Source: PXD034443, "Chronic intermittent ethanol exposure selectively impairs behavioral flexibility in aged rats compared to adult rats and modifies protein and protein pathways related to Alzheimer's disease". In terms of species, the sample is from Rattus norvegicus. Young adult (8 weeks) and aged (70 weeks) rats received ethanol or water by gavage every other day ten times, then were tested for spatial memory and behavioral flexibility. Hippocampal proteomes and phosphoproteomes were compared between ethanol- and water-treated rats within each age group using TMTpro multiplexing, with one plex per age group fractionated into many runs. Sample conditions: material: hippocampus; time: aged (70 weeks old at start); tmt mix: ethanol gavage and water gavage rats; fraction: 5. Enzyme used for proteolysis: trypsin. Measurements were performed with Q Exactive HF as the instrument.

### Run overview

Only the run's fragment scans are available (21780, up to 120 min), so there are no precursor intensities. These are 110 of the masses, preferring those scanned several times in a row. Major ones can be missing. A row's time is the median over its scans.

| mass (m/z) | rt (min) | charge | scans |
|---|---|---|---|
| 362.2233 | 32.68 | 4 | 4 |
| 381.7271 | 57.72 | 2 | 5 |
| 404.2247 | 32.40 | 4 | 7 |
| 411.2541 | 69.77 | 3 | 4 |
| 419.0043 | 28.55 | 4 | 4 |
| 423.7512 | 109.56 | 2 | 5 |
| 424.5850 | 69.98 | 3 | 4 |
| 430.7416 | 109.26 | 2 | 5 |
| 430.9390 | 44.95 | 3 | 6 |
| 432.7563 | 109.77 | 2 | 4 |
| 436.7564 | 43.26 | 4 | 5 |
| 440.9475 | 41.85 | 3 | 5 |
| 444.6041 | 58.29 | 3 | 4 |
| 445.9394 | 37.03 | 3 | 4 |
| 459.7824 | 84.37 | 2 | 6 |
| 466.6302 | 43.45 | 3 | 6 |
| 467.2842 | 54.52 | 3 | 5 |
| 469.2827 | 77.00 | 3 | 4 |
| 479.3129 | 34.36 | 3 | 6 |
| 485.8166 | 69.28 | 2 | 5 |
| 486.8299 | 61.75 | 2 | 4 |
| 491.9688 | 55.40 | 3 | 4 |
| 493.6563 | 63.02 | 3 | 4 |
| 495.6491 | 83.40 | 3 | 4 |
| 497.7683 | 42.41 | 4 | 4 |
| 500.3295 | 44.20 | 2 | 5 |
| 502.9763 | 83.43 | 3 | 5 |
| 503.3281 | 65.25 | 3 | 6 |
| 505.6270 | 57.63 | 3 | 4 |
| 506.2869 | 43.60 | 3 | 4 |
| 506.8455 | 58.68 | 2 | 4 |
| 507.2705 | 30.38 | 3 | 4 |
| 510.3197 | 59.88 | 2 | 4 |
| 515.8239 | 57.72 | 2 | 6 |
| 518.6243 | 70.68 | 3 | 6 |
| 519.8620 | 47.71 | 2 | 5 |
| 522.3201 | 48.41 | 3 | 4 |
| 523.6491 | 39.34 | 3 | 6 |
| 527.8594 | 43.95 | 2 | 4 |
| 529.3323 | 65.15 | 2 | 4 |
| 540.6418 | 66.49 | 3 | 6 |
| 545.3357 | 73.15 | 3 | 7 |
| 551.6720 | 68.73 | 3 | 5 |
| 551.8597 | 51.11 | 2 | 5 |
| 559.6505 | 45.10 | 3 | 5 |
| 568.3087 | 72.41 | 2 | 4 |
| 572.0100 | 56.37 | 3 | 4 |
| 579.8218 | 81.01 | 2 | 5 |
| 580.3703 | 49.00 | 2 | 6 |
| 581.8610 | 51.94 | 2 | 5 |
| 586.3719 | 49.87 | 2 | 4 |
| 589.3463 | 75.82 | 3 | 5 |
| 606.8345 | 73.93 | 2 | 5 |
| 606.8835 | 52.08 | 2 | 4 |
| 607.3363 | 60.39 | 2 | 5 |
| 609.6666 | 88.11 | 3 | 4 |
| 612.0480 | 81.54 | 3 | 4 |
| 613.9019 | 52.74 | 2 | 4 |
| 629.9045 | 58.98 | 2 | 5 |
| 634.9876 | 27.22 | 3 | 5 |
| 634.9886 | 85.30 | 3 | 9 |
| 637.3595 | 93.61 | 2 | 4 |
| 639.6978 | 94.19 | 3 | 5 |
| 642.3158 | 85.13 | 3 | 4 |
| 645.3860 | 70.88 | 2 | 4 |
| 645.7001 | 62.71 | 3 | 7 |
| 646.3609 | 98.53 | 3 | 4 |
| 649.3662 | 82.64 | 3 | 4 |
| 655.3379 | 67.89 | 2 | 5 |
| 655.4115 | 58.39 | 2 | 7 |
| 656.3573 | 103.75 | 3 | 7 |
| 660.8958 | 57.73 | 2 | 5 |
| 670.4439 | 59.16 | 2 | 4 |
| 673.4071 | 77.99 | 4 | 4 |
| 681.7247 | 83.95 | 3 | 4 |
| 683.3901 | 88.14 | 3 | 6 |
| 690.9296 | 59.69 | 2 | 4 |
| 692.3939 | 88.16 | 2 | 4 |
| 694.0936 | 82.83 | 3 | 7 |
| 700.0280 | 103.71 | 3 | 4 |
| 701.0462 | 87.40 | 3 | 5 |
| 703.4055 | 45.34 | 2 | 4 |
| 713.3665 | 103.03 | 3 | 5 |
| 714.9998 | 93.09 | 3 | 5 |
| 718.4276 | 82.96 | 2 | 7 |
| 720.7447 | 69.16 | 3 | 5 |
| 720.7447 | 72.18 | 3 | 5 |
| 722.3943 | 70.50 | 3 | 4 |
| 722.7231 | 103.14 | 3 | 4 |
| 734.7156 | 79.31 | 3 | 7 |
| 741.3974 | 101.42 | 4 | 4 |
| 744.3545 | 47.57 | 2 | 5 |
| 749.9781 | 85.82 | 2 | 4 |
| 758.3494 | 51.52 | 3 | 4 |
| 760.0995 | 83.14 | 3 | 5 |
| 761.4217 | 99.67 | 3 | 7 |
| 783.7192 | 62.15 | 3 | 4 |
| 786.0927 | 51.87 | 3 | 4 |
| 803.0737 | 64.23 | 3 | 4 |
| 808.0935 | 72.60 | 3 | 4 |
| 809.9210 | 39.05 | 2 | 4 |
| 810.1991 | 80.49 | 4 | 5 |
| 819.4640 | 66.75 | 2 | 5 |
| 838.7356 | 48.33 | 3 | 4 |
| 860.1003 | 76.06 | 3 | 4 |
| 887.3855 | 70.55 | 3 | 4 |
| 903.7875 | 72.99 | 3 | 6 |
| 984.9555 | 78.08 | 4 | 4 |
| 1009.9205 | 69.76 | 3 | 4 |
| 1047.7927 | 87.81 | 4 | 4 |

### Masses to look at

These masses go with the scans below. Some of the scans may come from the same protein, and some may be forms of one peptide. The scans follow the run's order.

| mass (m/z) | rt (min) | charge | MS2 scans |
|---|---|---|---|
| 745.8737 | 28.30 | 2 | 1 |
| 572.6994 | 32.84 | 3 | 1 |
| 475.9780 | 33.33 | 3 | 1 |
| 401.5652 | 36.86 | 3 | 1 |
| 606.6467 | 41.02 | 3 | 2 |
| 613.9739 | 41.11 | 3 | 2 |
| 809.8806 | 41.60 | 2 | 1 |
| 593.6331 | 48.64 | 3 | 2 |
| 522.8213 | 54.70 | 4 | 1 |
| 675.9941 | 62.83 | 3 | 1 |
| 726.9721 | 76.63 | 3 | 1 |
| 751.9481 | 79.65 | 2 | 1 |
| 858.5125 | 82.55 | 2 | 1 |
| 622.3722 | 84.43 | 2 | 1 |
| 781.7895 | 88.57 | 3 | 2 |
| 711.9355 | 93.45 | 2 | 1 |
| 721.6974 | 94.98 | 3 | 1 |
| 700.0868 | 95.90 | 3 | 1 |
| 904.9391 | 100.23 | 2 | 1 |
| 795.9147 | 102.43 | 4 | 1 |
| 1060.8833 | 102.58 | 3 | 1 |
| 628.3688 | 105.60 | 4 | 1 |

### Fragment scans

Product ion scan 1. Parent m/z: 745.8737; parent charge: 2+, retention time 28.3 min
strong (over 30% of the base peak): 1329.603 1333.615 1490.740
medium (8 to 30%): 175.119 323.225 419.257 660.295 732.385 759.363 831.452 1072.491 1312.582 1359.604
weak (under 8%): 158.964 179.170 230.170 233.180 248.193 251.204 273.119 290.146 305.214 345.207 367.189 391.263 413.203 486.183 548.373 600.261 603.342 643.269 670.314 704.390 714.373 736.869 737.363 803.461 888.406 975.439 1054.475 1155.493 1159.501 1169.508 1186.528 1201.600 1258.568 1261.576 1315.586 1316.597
Annotation:
1490.740	precursor
1072.491	y10
419.257	b1
175.119	y1
732.385	b4
831.452	b5
660.295	y6
759.363	y7
290.146	y2
643.269	y6-NH3
305.214	whole tag
391.263	a1
737.363	precursor-NH3++
975.439	y9
736.869	precursor-H2O++
1054.475	y10-H2O
603.342	b3
486.183	int PSGED
803.461	a5
1201.600	b9
888.406	y8
413.203	int PSEV
714.373	b4-H2O
704.390	a4
273.119	y2-NH3
Peptide: [+304.2071]-NPSEVPSGEDR, confident
Source protein: Reticulon-3 (Rtn3, Q6RJR6)

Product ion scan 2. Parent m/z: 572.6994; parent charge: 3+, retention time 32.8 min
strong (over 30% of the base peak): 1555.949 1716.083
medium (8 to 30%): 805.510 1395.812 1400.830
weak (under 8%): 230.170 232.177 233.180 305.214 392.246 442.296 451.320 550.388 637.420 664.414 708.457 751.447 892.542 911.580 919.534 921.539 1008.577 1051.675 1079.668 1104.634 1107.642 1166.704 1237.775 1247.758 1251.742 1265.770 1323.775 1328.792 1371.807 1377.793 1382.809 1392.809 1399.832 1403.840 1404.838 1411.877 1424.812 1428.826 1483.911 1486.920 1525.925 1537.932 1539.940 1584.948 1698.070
Annotation:
1716.083	precursor
805.510	y5
451.320	y1
1166.704	b6
1079.668	b5
637.420	y3
911.580	b3
892.542	y6
1265.770	b7
305.214	whole tag
550.388	y2
1051.675	a5
392.246	b1
708.457	y4
1237.775	a7
1247.758	b7-H2O
Peptide: [+304.2071]-SK[+304.2071]SPASVK[+304.2071], probable
Source protein: Serine/threonine-protein kinase DCLK2 (Dclk2, Q5MPA9)

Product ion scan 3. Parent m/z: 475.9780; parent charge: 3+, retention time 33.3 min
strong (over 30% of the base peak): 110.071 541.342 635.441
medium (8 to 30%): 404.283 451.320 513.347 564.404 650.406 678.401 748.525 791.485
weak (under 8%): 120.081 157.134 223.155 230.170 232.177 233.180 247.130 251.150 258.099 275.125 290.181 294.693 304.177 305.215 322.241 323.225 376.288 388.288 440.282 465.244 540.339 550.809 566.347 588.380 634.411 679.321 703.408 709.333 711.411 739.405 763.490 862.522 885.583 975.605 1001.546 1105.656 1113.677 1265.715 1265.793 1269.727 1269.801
Annotation:
110.071	imm(H)
541.342	b2
635.441	y3
678.401	b3
404.283	b1
451.320	y1
650.406	a3
564.404	y2
748.525	y4
513.347	a2
791.485	b4
862.522	b5
305.215	whole tag
223.155	int HL-CO
376.288	a1
251.150	int HL
885.583	y5
763.490	a4
275.125	int HH
247.130	int HH-CO
975.605	b6
Peptide: [+304.2071]-VHHLALK[+304.2071], confident
Source protein: Protein GPR107 (Gpr107, D3ZWZ9)

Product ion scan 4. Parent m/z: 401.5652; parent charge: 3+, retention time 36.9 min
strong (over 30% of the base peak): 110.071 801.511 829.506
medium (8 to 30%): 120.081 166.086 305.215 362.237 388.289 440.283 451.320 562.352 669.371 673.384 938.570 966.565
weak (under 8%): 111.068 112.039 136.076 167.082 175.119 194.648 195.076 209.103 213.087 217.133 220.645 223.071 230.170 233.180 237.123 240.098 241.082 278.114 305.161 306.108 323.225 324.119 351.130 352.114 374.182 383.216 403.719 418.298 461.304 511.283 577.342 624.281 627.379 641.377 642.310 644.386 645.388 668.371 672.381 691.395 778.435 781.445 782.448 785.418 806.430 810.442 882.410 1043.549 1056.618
Annotation: none
Peptide: none found

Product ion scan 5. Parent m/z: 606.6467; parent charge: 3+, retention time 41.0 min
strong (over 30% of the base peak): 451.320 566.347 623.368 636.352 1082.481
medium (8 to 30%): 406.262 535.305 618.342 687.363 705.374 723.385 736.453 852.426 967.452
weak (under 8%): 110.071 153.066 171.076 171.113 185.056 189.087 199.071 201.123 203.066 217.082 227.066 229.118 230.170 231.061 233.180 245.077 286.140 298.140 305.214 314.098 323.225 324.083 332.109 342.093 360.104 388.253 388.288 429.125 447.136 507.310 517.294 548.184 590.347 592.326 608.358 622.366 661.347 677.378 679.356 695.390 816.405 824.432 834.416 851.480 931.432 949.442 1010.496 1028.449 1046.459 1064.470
Annotation:
623.368	y3
1082.481	b7
636.352	b3
451.320	y1
566.347	y2
535.305	b2
705.374	b4-H2O
723.385	b4
618.342	b3-H2O
967.452	b6
852.426	b5
406.262	b1
736.453	y4
217.082	int SE
305.214	whole tag
1064.470	b7-H2O
199.071	int SE-H2O
201.123	int DL-CO
834.416	b5-H2O
332.109	int SED
342.093	int EDD-H2O
608.358	a3
189.087	int TS
227.066	int ED-H2O
447.136	int SEDD
695.390	a4
824.432	a5
949.442	b6-H2O
360.104	int EDD
507.310	a2
851.480	y5
231.061	int DD
517.294	b2-H2O
171.076	int TS-H2O
314.098	int SED-H2O
245.077	int ED
203.066	int DD-CO
171.113	int LG
229.118	int DL
286.140	int DLG
Peptide: [+304.2071]-TETSEDDLGDK[+304.2071], confident
Source protein: Receptor expression-enhancing protein (Reep2, A0A0G2K1L5)

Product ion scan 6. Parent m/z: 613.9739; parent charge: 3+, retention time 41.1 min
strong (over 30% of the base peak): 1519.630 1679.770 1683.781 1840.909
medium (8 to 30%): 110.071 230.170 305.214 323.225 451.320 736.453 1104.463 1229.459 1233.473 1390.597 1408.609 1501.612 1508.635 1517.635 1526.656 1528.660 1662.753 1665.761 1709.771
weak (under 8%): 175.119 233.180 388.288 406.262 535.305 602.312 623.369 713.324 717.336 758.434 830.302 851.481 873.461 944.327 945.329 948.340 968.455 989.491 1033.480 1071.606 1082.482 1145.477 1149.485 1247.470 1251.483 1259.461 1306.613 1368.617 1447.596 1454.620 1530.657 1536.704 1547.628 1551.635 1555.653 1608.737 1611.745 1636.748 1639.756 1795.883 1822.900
Annotation:
451.320	y1
1104.463	b7
305.214	whole tag
736.453	y4
873.461	y5
623.369	y3
535.305	b2
406.262	b1
Peptide: [+304.2071]-TETSEDDLGDK[+304.2071] with a sodium ion in place of a proton (+21.982 Da) (unlocalised), possible
Source protein: Receptor expression-enhancing protein (Reep2, A0A0G2K1L5), if the peptide is right

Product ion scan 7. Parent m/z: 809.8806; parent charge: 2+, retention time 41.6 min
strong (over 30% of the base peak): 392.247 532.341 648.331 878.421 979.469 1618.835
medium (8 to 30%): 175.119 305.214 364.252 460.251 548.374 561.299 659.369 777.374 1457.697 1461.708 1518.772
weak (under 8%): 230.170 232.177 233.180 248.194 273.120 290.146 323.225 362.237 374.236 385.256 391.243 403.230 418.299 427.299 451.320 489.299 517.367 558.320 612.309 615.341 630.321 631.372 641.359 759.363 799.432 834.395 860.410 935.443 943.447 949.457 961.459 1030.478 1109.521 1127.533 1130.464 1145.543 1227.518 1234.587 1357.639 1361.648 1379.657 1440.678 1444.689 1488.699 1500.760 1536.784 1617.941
Annotation:
392.247	b1
979.469	y9
648.331	y6
878.421	y8
777.374	y7
175.119	y1
460.251	y4
364.252	a1
561.299	y5
305.214	whole tag
961.459	y9-H2O
290.146	y2
1227.518	y11
860.410	y8-H2O
759.363	y7-H2O
630.321	y6-H2O
403.230	y3
273.120	y2-NH3
1130.464	y10
489.299	b2
Peptide: [+304.2071]-SPC[+47.9847]TTESTGLDR, probable
Source protein: Reticulon-3 (Rtn3, Q6RJR6)

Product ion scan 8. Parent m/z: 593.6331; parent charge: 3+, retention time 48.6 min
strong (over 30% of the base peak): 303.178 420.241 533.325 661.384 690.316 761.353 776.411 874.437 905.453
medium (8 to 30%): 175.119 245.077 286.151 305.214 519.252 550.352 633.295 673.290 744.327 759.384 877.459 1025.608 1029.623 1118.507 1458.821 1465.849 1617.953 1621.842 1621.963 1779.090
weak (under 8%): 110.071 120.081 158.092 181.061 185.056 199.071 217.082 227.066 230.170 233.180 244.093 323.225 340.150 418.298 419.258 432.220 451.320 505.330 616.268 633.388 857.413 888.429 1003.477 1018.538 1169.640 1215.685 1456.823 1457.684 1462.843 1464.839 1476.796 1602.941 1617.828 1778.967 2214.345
Annotation:
761.353	y7
690.316	y6
905.453	b5
776.411	b4
420.241	b1
533.325	b2
661.384	b3
303.178	y2
874.437	y8
245.077	int DE
175.119	y1
877.459	a5
633.295	y5
673.290	y6-NH3
744.327	y7-NH3
519.252	y4
286.151	y2-NH3
759.384	b4-NH3
305.214	whole tag
1118.507	y10
888.429	b5-NH3
227.066	int DE-H2O
1003.477	y9
217.082	int SE
505.330	a2
616.268	y5-NH3
633.388	a3
432.220	y3
857.413	y8-NH3
1018.538	b6
199.071	int SE-H2O
244.093	int QD
158.092	y1-NH3
Peptide: [+304.2071]-DLQDELAGNSEQR, confident
Source protein: Structural maintenance of chromosomes protein 3 (Smc3, P97690)

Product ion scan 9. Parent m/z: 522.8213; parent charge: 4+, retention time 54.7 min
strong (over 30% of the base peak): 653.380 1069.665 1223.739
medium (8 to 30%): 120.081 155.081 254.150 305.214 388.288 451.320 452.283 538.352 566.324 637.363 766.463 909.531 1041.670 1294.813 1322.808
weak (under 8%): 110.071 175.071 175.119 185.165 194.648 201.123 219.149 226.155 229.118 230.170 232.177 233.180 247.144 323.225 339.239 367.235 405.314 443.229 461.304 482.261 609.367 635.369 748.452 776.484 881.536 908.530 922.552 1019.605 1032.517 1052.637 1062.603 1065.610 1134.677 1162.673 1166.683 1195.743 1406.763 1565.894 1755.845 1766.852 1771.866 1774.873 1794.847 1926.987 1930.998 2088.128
Annotation:
1069.665	b4
653.380	y3
1223.739	b6
538.352	y2
566.324	b2
305.214	whole tag
155.081	int PG
1322.808	b7
1041.670	a4
451.320	y1
1294.813	a7
766.463	y4
254.150	int PGV
637.363	b3
120.081	imm(F)
452.283	b1
635.369	y3-H2O
1019.605	y7
482.261	int PGVID
748.452	y4-H2O
1052.637	b4-NH3
229.118	int ID
609.367	a3
922.552	y6
1195.743	a6
201.123	int ID-CO
367.235	int PGVI
Peptide: [+304.2071]-FNAK[+304.2071]PGVIDSK[+304.2071], confident
Source protein: Disks large homolog 2 (Dlg2, Q63622)

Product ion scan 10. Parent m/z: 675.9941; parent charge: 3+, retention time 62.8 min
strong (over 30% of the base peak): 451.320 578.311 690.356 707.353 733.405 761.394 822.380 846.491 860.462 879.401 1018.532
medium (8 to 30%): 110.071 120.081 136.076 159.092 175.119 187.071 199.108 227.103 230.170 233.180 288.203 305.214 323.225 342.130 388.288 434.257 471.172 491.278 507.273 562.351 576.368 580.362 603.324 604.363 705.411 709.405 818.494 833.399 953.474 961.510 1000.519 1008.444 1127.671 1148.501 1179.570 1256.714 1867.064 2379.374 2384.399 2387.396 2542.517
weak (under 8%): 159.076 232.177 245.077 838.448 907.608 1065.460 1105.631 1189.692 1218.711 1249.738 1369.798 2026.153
Annotation:
761.394	y6
578.311	b3
879.401	b6
707.353	b4
690.356	y5
860.462	y7
822.380	b5
1018.532	y9
507.273	b2
305.214	whole tag
175.119	y1
288.203	y2
1008.444	b7
1148.501	b9-H2O
1000.519	y9-H2O
961.510	y8
603.324	y4
159.092	imm(W)
1065.460	b8
Peptide: [+304.2071]-SDAEDGEGTVASWELR, confident
Source protein: SWI/SNF related, matrix associated, actin dependent regulator of chromatin, subfamily d, member 1 (Smarcd1, D3ZBS9)
Looks chimeric with: [+304.2071]-EGLELPEDEEEK[+304.2071], charge 3, m/z 675.69; its peaks: y1 451.320, b2 491.278, y2 580.362, b3 604.363, y3 709.405, b4 733.405, y4 838.448, b5 846.491, y5 953.474, y7 1179.570

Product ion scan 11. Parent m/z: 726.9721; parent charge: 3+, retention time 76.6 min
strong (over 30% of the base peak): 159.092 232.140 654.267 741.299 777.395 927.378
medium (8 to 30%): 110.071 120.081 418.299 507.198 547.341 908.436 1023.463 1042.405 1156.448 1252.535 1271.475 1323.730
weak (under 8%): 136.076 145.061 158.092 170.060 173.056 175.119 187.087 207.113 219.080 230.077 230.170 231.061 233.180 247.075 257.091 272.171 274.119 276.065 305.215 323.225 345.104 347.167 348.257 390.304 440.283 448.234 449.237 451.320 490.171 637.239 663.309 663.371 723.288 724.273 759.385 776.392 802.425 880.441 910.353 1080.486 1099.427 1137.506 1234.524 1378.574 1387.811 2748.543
Annotation:
777.395	b4
741.299	y6
159.092	imm(W)
927.378	y7
654.267	y5
232.140	y2
1252.535	b9
418.299	b1
507.198	y4
1156.448	y10
547.341	b2
1023.463	b6
908.436	b5
1271.475	y11
120.081	imm(F)
1042.405	y8
175.119	y1
1099.427	y9
347.167	y3
759.385	b4-H2O
305.215	whole tag
1234.524	b9-H2O
390.304	a1
274.119	int WS
230.077	int DGG
158.092	y1-NH3
1080.486	b7
345.104	int DGGD
490.171	y4-NH3
173.056	int DG
910.353	y7-NH3
247.075	int DM
276.065	int C[+57.0215]D
1137.506	b8
231.061	int DD
219.080	int DM-CO
880.441	a5
723.288	y6-H2O
724.273	y6-NH3
637.239	y5-NH3
145.061	int DG-CO
Peptide: [+304.2071]-IEDDMDGGDWSFC[+57.0215]DGR, confident
Source protein: Integrin subunit alpha 6 (Itga6, A0ABK0LL92)

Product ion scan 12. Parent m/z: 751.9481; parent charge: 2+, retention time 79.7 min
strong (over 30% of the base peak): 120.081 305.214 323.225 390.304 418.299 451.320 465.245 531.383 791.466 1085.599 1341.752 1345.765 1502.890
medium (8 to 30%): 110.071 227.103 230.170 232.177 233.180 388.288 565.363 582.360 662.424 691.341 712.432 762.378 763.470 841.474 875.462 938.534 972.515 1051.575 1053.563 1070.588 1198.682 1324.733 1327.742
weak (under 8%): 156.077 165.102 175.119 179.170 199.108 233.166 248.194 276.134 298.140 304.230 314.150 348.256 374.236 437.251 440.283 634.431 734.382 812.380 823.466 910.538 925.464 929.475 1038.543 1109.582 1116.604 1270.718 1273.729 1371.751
Annotation:
1502.890	precursor
418.299	b1
120.081	imm(F)
305.214	whole tag
451.320	y1
791.466	b4
531.383	b2
1085.599	y6
390.304	a1
712.432	y3
662.424	b3
972.515	y5
841.474	y4
565.363	y2
938.534	b5
763.470	a4
910.538	a5
634.431	a3
823.466	y4-H2O
Peptide: [+304.2071]-ILMEFNK[+304.2071], confident
Source protein: Structural maintenance of chromosomes protein 3 (Smc3, P97690)

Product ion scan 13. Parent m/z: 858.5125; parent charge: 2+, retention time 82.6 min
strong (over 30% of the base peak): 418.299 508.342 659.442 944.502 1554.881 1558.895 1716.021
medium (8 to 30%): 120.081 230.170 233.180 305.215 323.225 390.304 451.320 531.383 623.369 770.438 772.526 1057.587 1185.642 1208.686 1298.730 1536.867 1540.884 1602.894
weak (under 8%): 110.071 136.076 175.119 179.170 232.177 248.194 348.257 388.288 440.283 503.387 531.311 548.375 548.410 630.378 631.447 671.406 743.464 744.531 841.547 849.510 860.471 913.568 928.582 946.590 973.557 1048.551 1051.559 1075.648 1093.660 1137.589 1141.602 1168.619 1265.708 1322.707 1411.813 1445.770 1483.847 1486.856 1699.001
Annotation:
1716.021	precursor
508.342	y2
659.442	b3
418.299	b1
944.502	y6
1208.686	b8
531.383	b2
772.526	b4
305.215	whole tag
451.320	y1
623.369	y3
1298.730	y9
1057.587	y7
390.304	a1
120.081	imm(F)
1185.642	y8
770.438	y4
946.590	b6
744.531	a4
928.582	b6-H2O
1075.648	b7-H2O
1168.619	y8-NH3
1093.660	b7
849.510	precursor-H2O++
631.447	a3
1265.708	b9
841.547	b5-H2O
503.387	a2
Peptide: [+304.2071]-LLQISSFN[+0.9840]GK[+304.2071], confident
Source protein: ubiquitinyl hydrolase 1 (Usp9x, A0A0G2K2C7)

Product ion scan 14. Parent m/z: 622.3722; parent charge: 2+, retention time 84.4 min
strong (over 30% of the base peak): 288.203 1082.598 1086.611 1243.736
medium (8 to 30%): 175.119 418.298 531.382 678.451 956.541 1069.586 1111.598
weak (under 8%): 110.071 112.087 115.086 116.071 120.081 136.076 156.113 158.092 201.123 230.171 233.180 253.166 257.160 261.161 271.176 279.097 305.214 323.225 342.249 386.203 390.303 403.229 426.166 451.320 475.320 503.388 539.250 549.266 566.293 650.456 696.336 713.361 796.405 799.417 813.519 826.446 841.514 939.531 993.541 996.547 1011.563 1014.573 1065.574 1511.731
Annotation:
288.203	y2
1243.736	precursor
956.541	b5
175.119	y1
418.298	b1
531.382	b2
678.451	b3
271.176	y2-NH3
120.081	imm(F)
826.446	y6
136.076	imm(Y)
158.092	y1-NH3
390.303	a1
305.214	whole tag
426.166	int FYD
841.514	b4
713.361	y5
403.229	y3
386.203	y3-NH3
112.087	imm(R-NH3)
503.388	a2
696.336	y5-NH3
650.456	a3
813.519	a4
539.250	int IFYD
549.266	y4-NH3
261.161	int IF
279.097	int YD
566.293	y4
Peptide: [+304.2071]-LIFYDLR, probable or [+304.2071]-LLFYDIR, unlikely
Source protein: Lysine--tRNA ligase (Kars1, Q5XIM7)

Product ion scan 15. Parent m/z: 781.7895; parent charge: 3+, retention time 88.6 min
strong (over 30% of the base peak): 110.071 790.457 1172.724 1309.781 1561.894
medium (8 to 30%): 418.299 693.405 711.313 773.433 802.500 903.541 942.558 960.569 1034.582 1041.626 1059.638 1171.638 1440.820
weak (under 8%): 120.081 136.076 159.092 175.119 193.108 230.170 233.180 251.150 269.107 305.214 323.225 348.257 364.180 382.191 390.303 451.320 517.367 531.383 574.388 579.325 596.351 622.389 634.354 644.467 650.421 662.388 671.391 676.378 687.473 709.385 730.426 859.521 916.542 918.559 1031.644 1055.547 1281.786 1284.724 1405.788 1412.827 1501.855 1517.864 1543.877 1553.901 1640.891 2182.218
Annotation:
790.457	y7
110.071	imm(H)
1309.781	b10
1172.724	b9
1059.638	b8
903.541	y8
1034.582	y9
960.569	b7
942.558	b7-H2O
1041.626	b8-H2O
693.405	y6
1440.820	b11
418.299	b1
1171.638	y10
773.433	y7-NH3
802.500	b5
1553.901	b12
596.351	y5
687.473	b4
382.191	int IHM
859.521	b6
517.367	b2
1281.786	a10
305.214	whole tag
269.107	int HM
1284.724	y11
175.119	y1
574.388	b3
579.325	y5-NH3
1031.644	a8
676.378	y6-NH3
634.354	y11-NH3++
390.303	a1
1412.827	a11
251.150	int IH
Peptide: [+304.2071]-LVGLDGTVIHMLPPPPVQR, confident
Source protein: Inactive tyrosine-protein kinase PEAK1 (Peak1, D4A563)

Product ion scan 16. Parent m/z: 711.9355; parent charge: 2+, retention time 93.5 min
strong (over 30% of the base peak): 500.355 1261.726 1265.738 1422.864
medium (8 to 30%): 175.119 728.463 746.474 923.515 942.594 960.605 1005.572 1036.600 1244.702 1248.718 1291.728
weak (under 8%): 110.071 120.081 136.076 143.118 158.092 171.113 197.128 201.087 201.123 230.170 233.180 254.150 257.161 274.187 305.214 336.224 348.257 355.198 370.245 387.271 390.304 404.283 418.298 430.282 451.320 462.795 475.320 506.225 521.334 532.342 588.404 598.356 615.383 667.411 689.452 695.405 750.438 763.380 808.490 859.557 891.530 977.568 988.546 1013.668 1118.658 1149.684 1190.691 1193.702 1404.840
Annotation:
1422.864	precursor
500.355	y4
923.515	b5
175.119	y1
1005.572	y8
1036.600	b6
728.463	y6
695.405	b3
418.298	b1
136.076	imm(Y)
532.342	b2
1149.684	b7
305.214	whole tag
891.530	y7
257.161	y2-NH3
988.546	y8-NH3
390.304	a1
808.490	b4
387.271	y3
615.383	y5
506.225	int NYLD
667.411	a3
274.187	y2
158.092	y1-NH3
370.245	y3-NH3
598.356	y5-NH3
Peptide: [+304.2071]-LNYLDILVR, confident
Source protein: Integrin subunit alpha 6 (Itga6, A0ABK0LL92)

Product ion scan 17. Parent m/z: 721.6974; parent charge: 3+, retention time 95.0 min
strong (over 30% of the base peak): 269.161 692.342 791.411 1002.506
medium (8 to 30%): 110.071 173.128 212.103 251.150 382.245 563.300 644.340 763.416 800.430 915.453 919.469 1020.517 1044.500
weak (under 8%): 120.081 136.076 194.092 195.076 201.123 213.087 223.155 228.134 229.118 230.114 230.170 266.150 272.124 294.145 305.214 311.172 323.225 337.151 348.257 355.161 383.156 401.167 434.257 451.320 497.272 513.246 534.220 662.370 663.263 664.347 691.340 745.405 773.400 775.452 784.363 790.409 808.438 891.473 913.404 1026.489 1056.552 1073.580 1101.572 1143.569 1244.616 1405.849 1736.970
Annotation:
692.342	b3
791.411	b4
269.161	y2
1002.506	b6-H2O
110.071	imm(H)
919.469	b5
563.300	b2
1020.517	b6
212.103	int QT-H2O
1044.500	y9
644.340	y5
251.150	y2-H2O
800.430	y7
382.245	y3
173.128	int TV-CO
915.453	y8
763.416	a4
664.347	a3
434.257	b1
1026.489	y9-H2O
120.081	imm(F)
201.123	int TV
497.272	y4
1244.616	y11
1143.569	y10
773.400	b4-H2O
305.214	whole tag
1101.572	b7-H2O
228.134	int VQ
513.246	int FDIH
272.124	int DGV
230.114	int QT
401.167	int VEDG
891.473	a5
229.118	int EV
Peptide: [+304.2071]-EEEVQTVEDGVFDIHL, confident
Source protein: RAS guanyl-releasing protein 2 (Rasgrp2, P0C643)

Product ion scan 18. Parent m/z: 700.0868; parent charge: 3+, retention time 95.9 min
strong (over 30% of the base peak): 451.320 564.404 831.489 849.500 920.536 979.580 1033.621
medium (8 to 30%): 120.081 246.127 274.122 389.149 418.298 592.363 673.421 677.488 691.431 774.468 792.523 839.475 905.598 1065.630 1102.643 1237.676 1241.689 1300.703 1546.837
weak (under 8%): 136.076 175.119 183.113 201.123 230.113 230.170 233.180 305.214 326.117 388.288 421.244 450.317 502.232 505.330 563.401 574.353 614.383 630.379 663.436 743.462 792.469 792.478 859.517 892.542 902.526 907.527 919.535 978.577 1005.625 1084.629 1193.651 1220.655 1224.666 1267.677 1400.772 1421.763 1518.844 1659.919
Annotation:
920.536	b7
564.404	y2
451.320	y1
831.489	b6-H2O
1033.621	b8
849.500	b6
389.149	int C[+57.0215]LD
691.431	b4
774.468	b5-H2O
677.488	y3
274.122	int IC[+57.0215]
592.363	b3
905.598	y5
1065.630	y6
246.127	int IC[+57.0215]-CO
418.298	b1
673.421	b4-H2O
892.542	a7
902.526	b7-H2O
1421.763	b11
502.232	int IC[+57.0215]LD
305.214	whole tag
1193.651	b9
574.353	b3-H2O
505.330	b2
792.478	b5
1005.625	a8
663.436	a4
183.113	int VT-H2O
230.113	int TGA
201.123	int VT
Peptide: [+304.2071]-ISSVTGAIC[+57.0215]LDILK[+304.2071], confident
Source protein: Ubiquitin-conjugating enzyme E2 K (Ube2k, A0A8I6A356)

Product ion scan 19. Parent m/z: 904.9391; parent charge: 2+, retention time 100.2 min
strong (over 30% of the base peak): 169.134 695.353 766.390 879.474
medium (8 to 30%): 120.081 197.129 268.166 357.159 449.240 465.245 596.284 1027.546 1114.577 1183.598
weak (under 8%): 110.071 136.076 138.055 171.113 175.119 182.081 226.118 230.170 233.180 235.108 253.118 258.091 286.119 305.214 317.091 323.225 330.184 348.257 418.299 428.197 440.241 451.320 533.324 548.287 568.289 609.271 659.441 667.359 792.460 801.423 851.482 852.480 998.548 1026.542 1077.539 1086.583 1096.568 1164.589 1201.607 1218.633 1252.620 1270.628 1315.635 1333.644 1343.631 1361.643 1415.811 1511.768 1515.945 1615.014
Annotation:
766.390	b4
879.474	b5
695.353	b3
169.134	int PV-CO
120.081	imm(F)
197.129	int PV
596.284	b2
268.166	int PVA
449.240	y4
357.159	int C[+57.0215]PV
465.245	b1
667.359	a3
1026.542	b6
136.076	imm(Y)
235.108	y2-H2O
253.118	y2
305.214	whole tag
998.548	a6
182.081	y1
568.289	a2
258.091	int C[+57.0215]P
171.113	int VA
851.482	a5
428.197	int C[+57.0215]PVA
609.271	y5
Peptide: [+304.2071]-C[+57.0215]MVALFSSC[+57.0215]PVAY, confident
Source protein: ubiquitinyl hydrolase 1 (Usp9x, A0A0G2K2C7)

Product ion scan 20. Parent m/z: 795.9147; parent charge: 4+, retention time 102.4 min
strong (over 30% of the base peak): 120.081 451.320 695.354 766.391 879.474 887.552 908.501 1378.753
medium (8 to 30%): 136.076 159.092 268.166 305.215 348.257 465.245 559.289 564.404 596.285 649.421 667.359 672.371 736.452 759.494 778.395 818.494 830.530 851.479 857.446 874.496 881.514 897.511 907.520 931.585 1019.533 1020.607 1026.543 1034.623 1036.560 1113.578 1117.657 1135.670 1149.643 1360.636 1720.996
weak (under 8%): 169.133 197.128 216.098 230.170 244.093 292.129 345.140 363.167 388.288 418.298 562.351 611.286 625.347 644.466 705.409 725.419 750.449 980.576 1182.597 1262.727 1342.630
Relative to scan 19, this peptide measures about 1371.77 Da heavier. The peaks in common include that scan's b1, b2, b3, b4, b5 and b6.
Annotation:
766.391	b4
879.474	b5
120.081	imm(F)
451.320	y1
908.501	y6
695.354	b3
564.404	y2
1026.543	b6
136.076	imm(Y)
596.285	b2
736.452	y4
1036.560	y7
1113.578	b7
1149.643	y8
851.479	y5
1019.533	y7-NH3
305.215	whole tag
672.371	int PVAYQI
268.166	int PVA
667.359	a3
559.289	int PVAYQ
1360.636	b9
465.245	b1
1182.597	b8-H2O
169.133	int PV-CO
1262.727	y9
292.129	int YQ
197.128	int PV
363.167	int AYQ
1342.630	b9-H2O
Peptide: [+304.2071]-C[+57.0215]MVALFSSC[+57.0215]PVAYQILQGN[+0.9840]GDLK[+304.2071], confident
Source protein: ubiquitinyl hydrolase 1 (Usp9x, A0A0G2K2C7)

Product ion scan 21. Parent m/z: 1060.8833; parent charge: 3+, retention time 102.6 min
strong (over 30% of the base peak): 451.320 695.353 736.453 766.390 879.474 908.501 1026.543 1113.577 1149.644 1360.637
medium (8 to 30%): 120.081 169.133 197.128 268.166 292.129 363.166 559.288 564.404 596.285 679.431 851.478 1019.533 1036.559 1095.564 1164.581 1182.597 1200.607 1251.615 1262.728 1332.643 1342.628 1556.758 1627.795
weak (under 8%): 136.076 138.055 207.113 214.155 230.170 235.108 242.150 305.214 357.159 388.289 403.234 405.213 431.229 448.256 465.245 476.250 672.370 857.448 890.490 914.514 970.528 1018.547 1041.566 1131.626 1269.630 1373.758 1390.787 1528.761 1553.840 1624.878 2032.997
The same neutral mass as scan 20, in a different charge state and at about the same time. Recurring here: scan 20's y1, y2, y4, y5, y6, y7, y8 and y9.
Annotation:
879.474	b5
908.501	y6
1026.543	b6
766.390	b4
1360.637	b9
1113.577	b7
1149.644	y8
695.353	b3
736.453	y4
451.320	y1
1182.597	b8-H2O
851.478	y5
564.404	y2
1342.628	b9-H2O
1036.559	y7
268.166	int PVA
1019.533	y7-NH3
169.133	int PV-CO
120.081	imm(F)
1627.795	b12
1200.607	b8
1262.728	y9
1556.758	b11
197.128	int PV
292.129	int YQ
559.288	int PVAYQ
1332.643	a9
1095.564	b7-H2O
596.285	b2
679.431	y3
363.166	int AYQ
1018.547	y7-H2O
357.159	int C[+57.0215]PV
305.214	whole tag
136.076	imm(Y)
890.490	y6-H2O
242.150	int QI
431.229	int PVAY
405.213	int YQI
672.370	int PVAYQI
1528.761	a11
465.245	b1
235.108	int FS
207.113	int FS-CO
476.250	int AYQI
1390.787	y10
1373.758	y10-NH3
1553.840	y11
1624.878	y12
1131.626	y8-H2O
214.155	int QI-CO
Peptide: [+304.2071]-C[+57.0215]MVALFSSC[+57.0215]PVAYQILQGN[+0.9840]GDLK[+304.2071], confident
Source protein: ubiquitinyl hydrolase 1 (Usp9x, A0A0G2K2C7)

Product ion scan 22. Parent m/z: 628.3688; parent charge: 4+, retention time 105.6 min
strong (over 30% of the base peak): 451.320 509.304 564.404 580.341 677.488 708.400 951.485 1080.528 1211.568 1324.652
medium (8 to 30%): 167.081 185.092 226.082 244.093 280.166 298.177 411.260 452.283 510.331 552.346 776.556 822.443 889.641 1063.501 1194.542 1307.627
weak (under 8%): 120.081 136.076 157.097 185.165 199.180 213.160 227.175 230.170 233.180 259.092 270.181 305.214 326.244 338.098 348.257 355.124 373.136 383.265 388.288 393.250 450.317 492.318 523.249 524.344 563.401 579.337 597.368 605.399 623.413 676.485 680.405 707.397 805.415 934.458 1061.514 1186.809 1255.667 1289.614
Annotation:
451.320	y1
564.404	y2
580.341	b3
708.400	b4
1080.528	b7
677.488	y3
1211.568	b8
951.485	b6
1324.652	b9
509.304	b2
822.443	b5
1063.501	b7-NH3
280.166	int LPS-H2O
776.556	y4
298.177	int LPS
411.260	int LPSI
1307.627	b9-NH3
1194.542	b8-NH3
452.283	b1
185.092	int PS
167.081	int PS-H2O
244.093	int NE
889.641	y5
226.082	int NE-H2O
510.331	int PSILV
552.346	a3
623.413	int PSILVL
934.458	b6-NH3
373.136	int NEE
305.214	whole tag
805.415	b5-NH3
185.165	int LV-CO
199.180	int IL-CO
213.160	int LV
1186.809	y8
680.405	a4
120.081	imm(F)
259.092	int EE
355.124	int NEE-H2O
326.244	int ILV
157.097	int PS-CO
227.175	int IL
Peptide: [+304.2071]-FGAQNEEMLPSILVLLK[+304.2071], confident
Source protein: Coatomer subunit gamma-1 (Copg1, Q4AEF8)

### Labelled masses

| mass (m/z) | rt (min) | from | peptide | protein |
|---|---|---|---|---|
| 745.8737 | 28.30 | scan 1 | [+304.2071]-NPSEVPSGEDR | Rtn3 |
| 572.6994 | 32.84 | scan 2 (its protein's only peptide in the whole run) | [+304.2071]-SK[+304.2071]SPASVK[+304.2071] | Dclk2 (rests on one peptide) |
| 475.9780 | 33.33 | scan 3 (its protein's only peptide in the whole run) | [+304.2071]-VHHLALK[+304.2071] | Gpr107 (rests on one peptide) |
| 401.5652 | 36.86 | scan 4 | unknown | - |
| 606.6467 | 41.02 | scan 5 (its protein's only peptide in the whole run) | [+304.2071]-TETSEDDLGDK[+304.2071] | Reep2 (rests on one peptide) |
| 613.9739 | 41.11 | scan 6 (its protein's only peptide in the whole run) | [+304.2071]-TETSEDDLGDK[+304.2071] + a sodium ion in place of a proton (+21.982 Da) (site open) (only a guess) | Reep2, if the peptide is right (rests on one peptide) |
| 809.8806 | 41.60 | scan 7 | [+304.2071]-SPC[+47.9847]TTESTGLDR | Rtn3 |
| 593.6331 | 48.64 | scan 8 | [+304.2071]-DLQDELAGNSEQR | Smc3 |
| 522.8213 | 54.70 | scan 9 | [+304.2071]-FNAK[+304.2071]PGVIDSK[+304.2071] | Dlg2 |
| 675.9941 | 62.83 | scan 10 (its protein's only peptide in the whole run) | [+304.2071]-SDAEDGEGTVASWELR | Smarcd1 (rests on one peptide) |
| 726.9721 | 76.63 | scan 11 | [+304.2071]-IEDDMDGGDWSFC[+57.0215]DGR | Itga6 |
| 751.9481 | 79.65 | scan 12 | [+304.2071]-ILMEFNK[+304.2071] | Smc3 |
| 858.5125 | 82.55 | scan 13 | [+304.2071]-LLQISSFN[+0.9840]GK[+304.2071] | Usp9x |
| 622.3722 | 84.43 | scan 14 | [+304.2071]-LIFYDLR | Kars1 |
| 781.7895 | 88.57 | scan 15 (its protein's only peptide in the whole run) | [+304.2071]-LVGLDGTVIHMLPPPPVQR | Peak1 (rests on one peptide) |
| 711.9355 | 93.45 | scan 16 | [+304.2071]-LNYLDILVR | Itga6 |
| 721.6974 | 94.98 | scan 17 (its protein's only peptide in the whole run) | [+304.2071]-EEEVQTVEDGVFDIHL | Rasgrp2 (rests on one peptide) |
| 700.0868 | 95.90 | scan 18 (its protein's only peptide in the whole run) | [+304.2071]-ISSVTGAIC[+57.0215]LDILK[+304.2071] | Ube2k (rests on one peptide) |
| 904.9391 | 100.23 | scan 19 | [+304.2071]-C[+57.0215]MVALFSSC[+57.0215]PVAY | Usp9x |
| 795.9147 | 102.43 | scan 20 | [+304.2071]-C[+57.0215]MVALFSSC[+57.0215]PVAYQILQGN[+0.9840]GDLK[+304.2071] | Usp9x |
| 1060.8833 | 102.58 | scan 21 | [+304.2071]-C[+57.0215]MVALFSSC[+57.0215]PVAYQILQGN[+0.9840]GDLK[+304.2071] | Usp9x |
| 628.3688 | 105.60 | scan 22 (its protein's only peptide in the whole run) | [+304.2071]-FGAQNEEMLPSILVLLK[+304.2071] | Copg1 (rests on one peptide) |

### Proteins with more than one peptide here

- Scans 1 and 7: 2 peptides of Reticulon-3 (Rtn3, Q6RJR6). These scans cover residues 167-177 and 321-332 of its 940 residues.
- Scans 8 and 12: 2 peptides of Structural maintenance of chromosomes protein 3 (Smc3, P97690). These scans cover residues 311-323 and 572-578 of its 1191 residues.
- Scans 11 and 16: 2 peptides of Integrin subunit alpha 6 (Itga6, A0ABK0LL92). These scans cover residues 163-178 and 1007-1015 of its 1129 residues.
- Scans 13, 19, 20 and 21: 3 peptides of ubiquitinyl hydrolase 1 (Usp9x, A0A0G2K2C7). These scans cover residues 342-351 and 2395-2417 of its 2559 residues.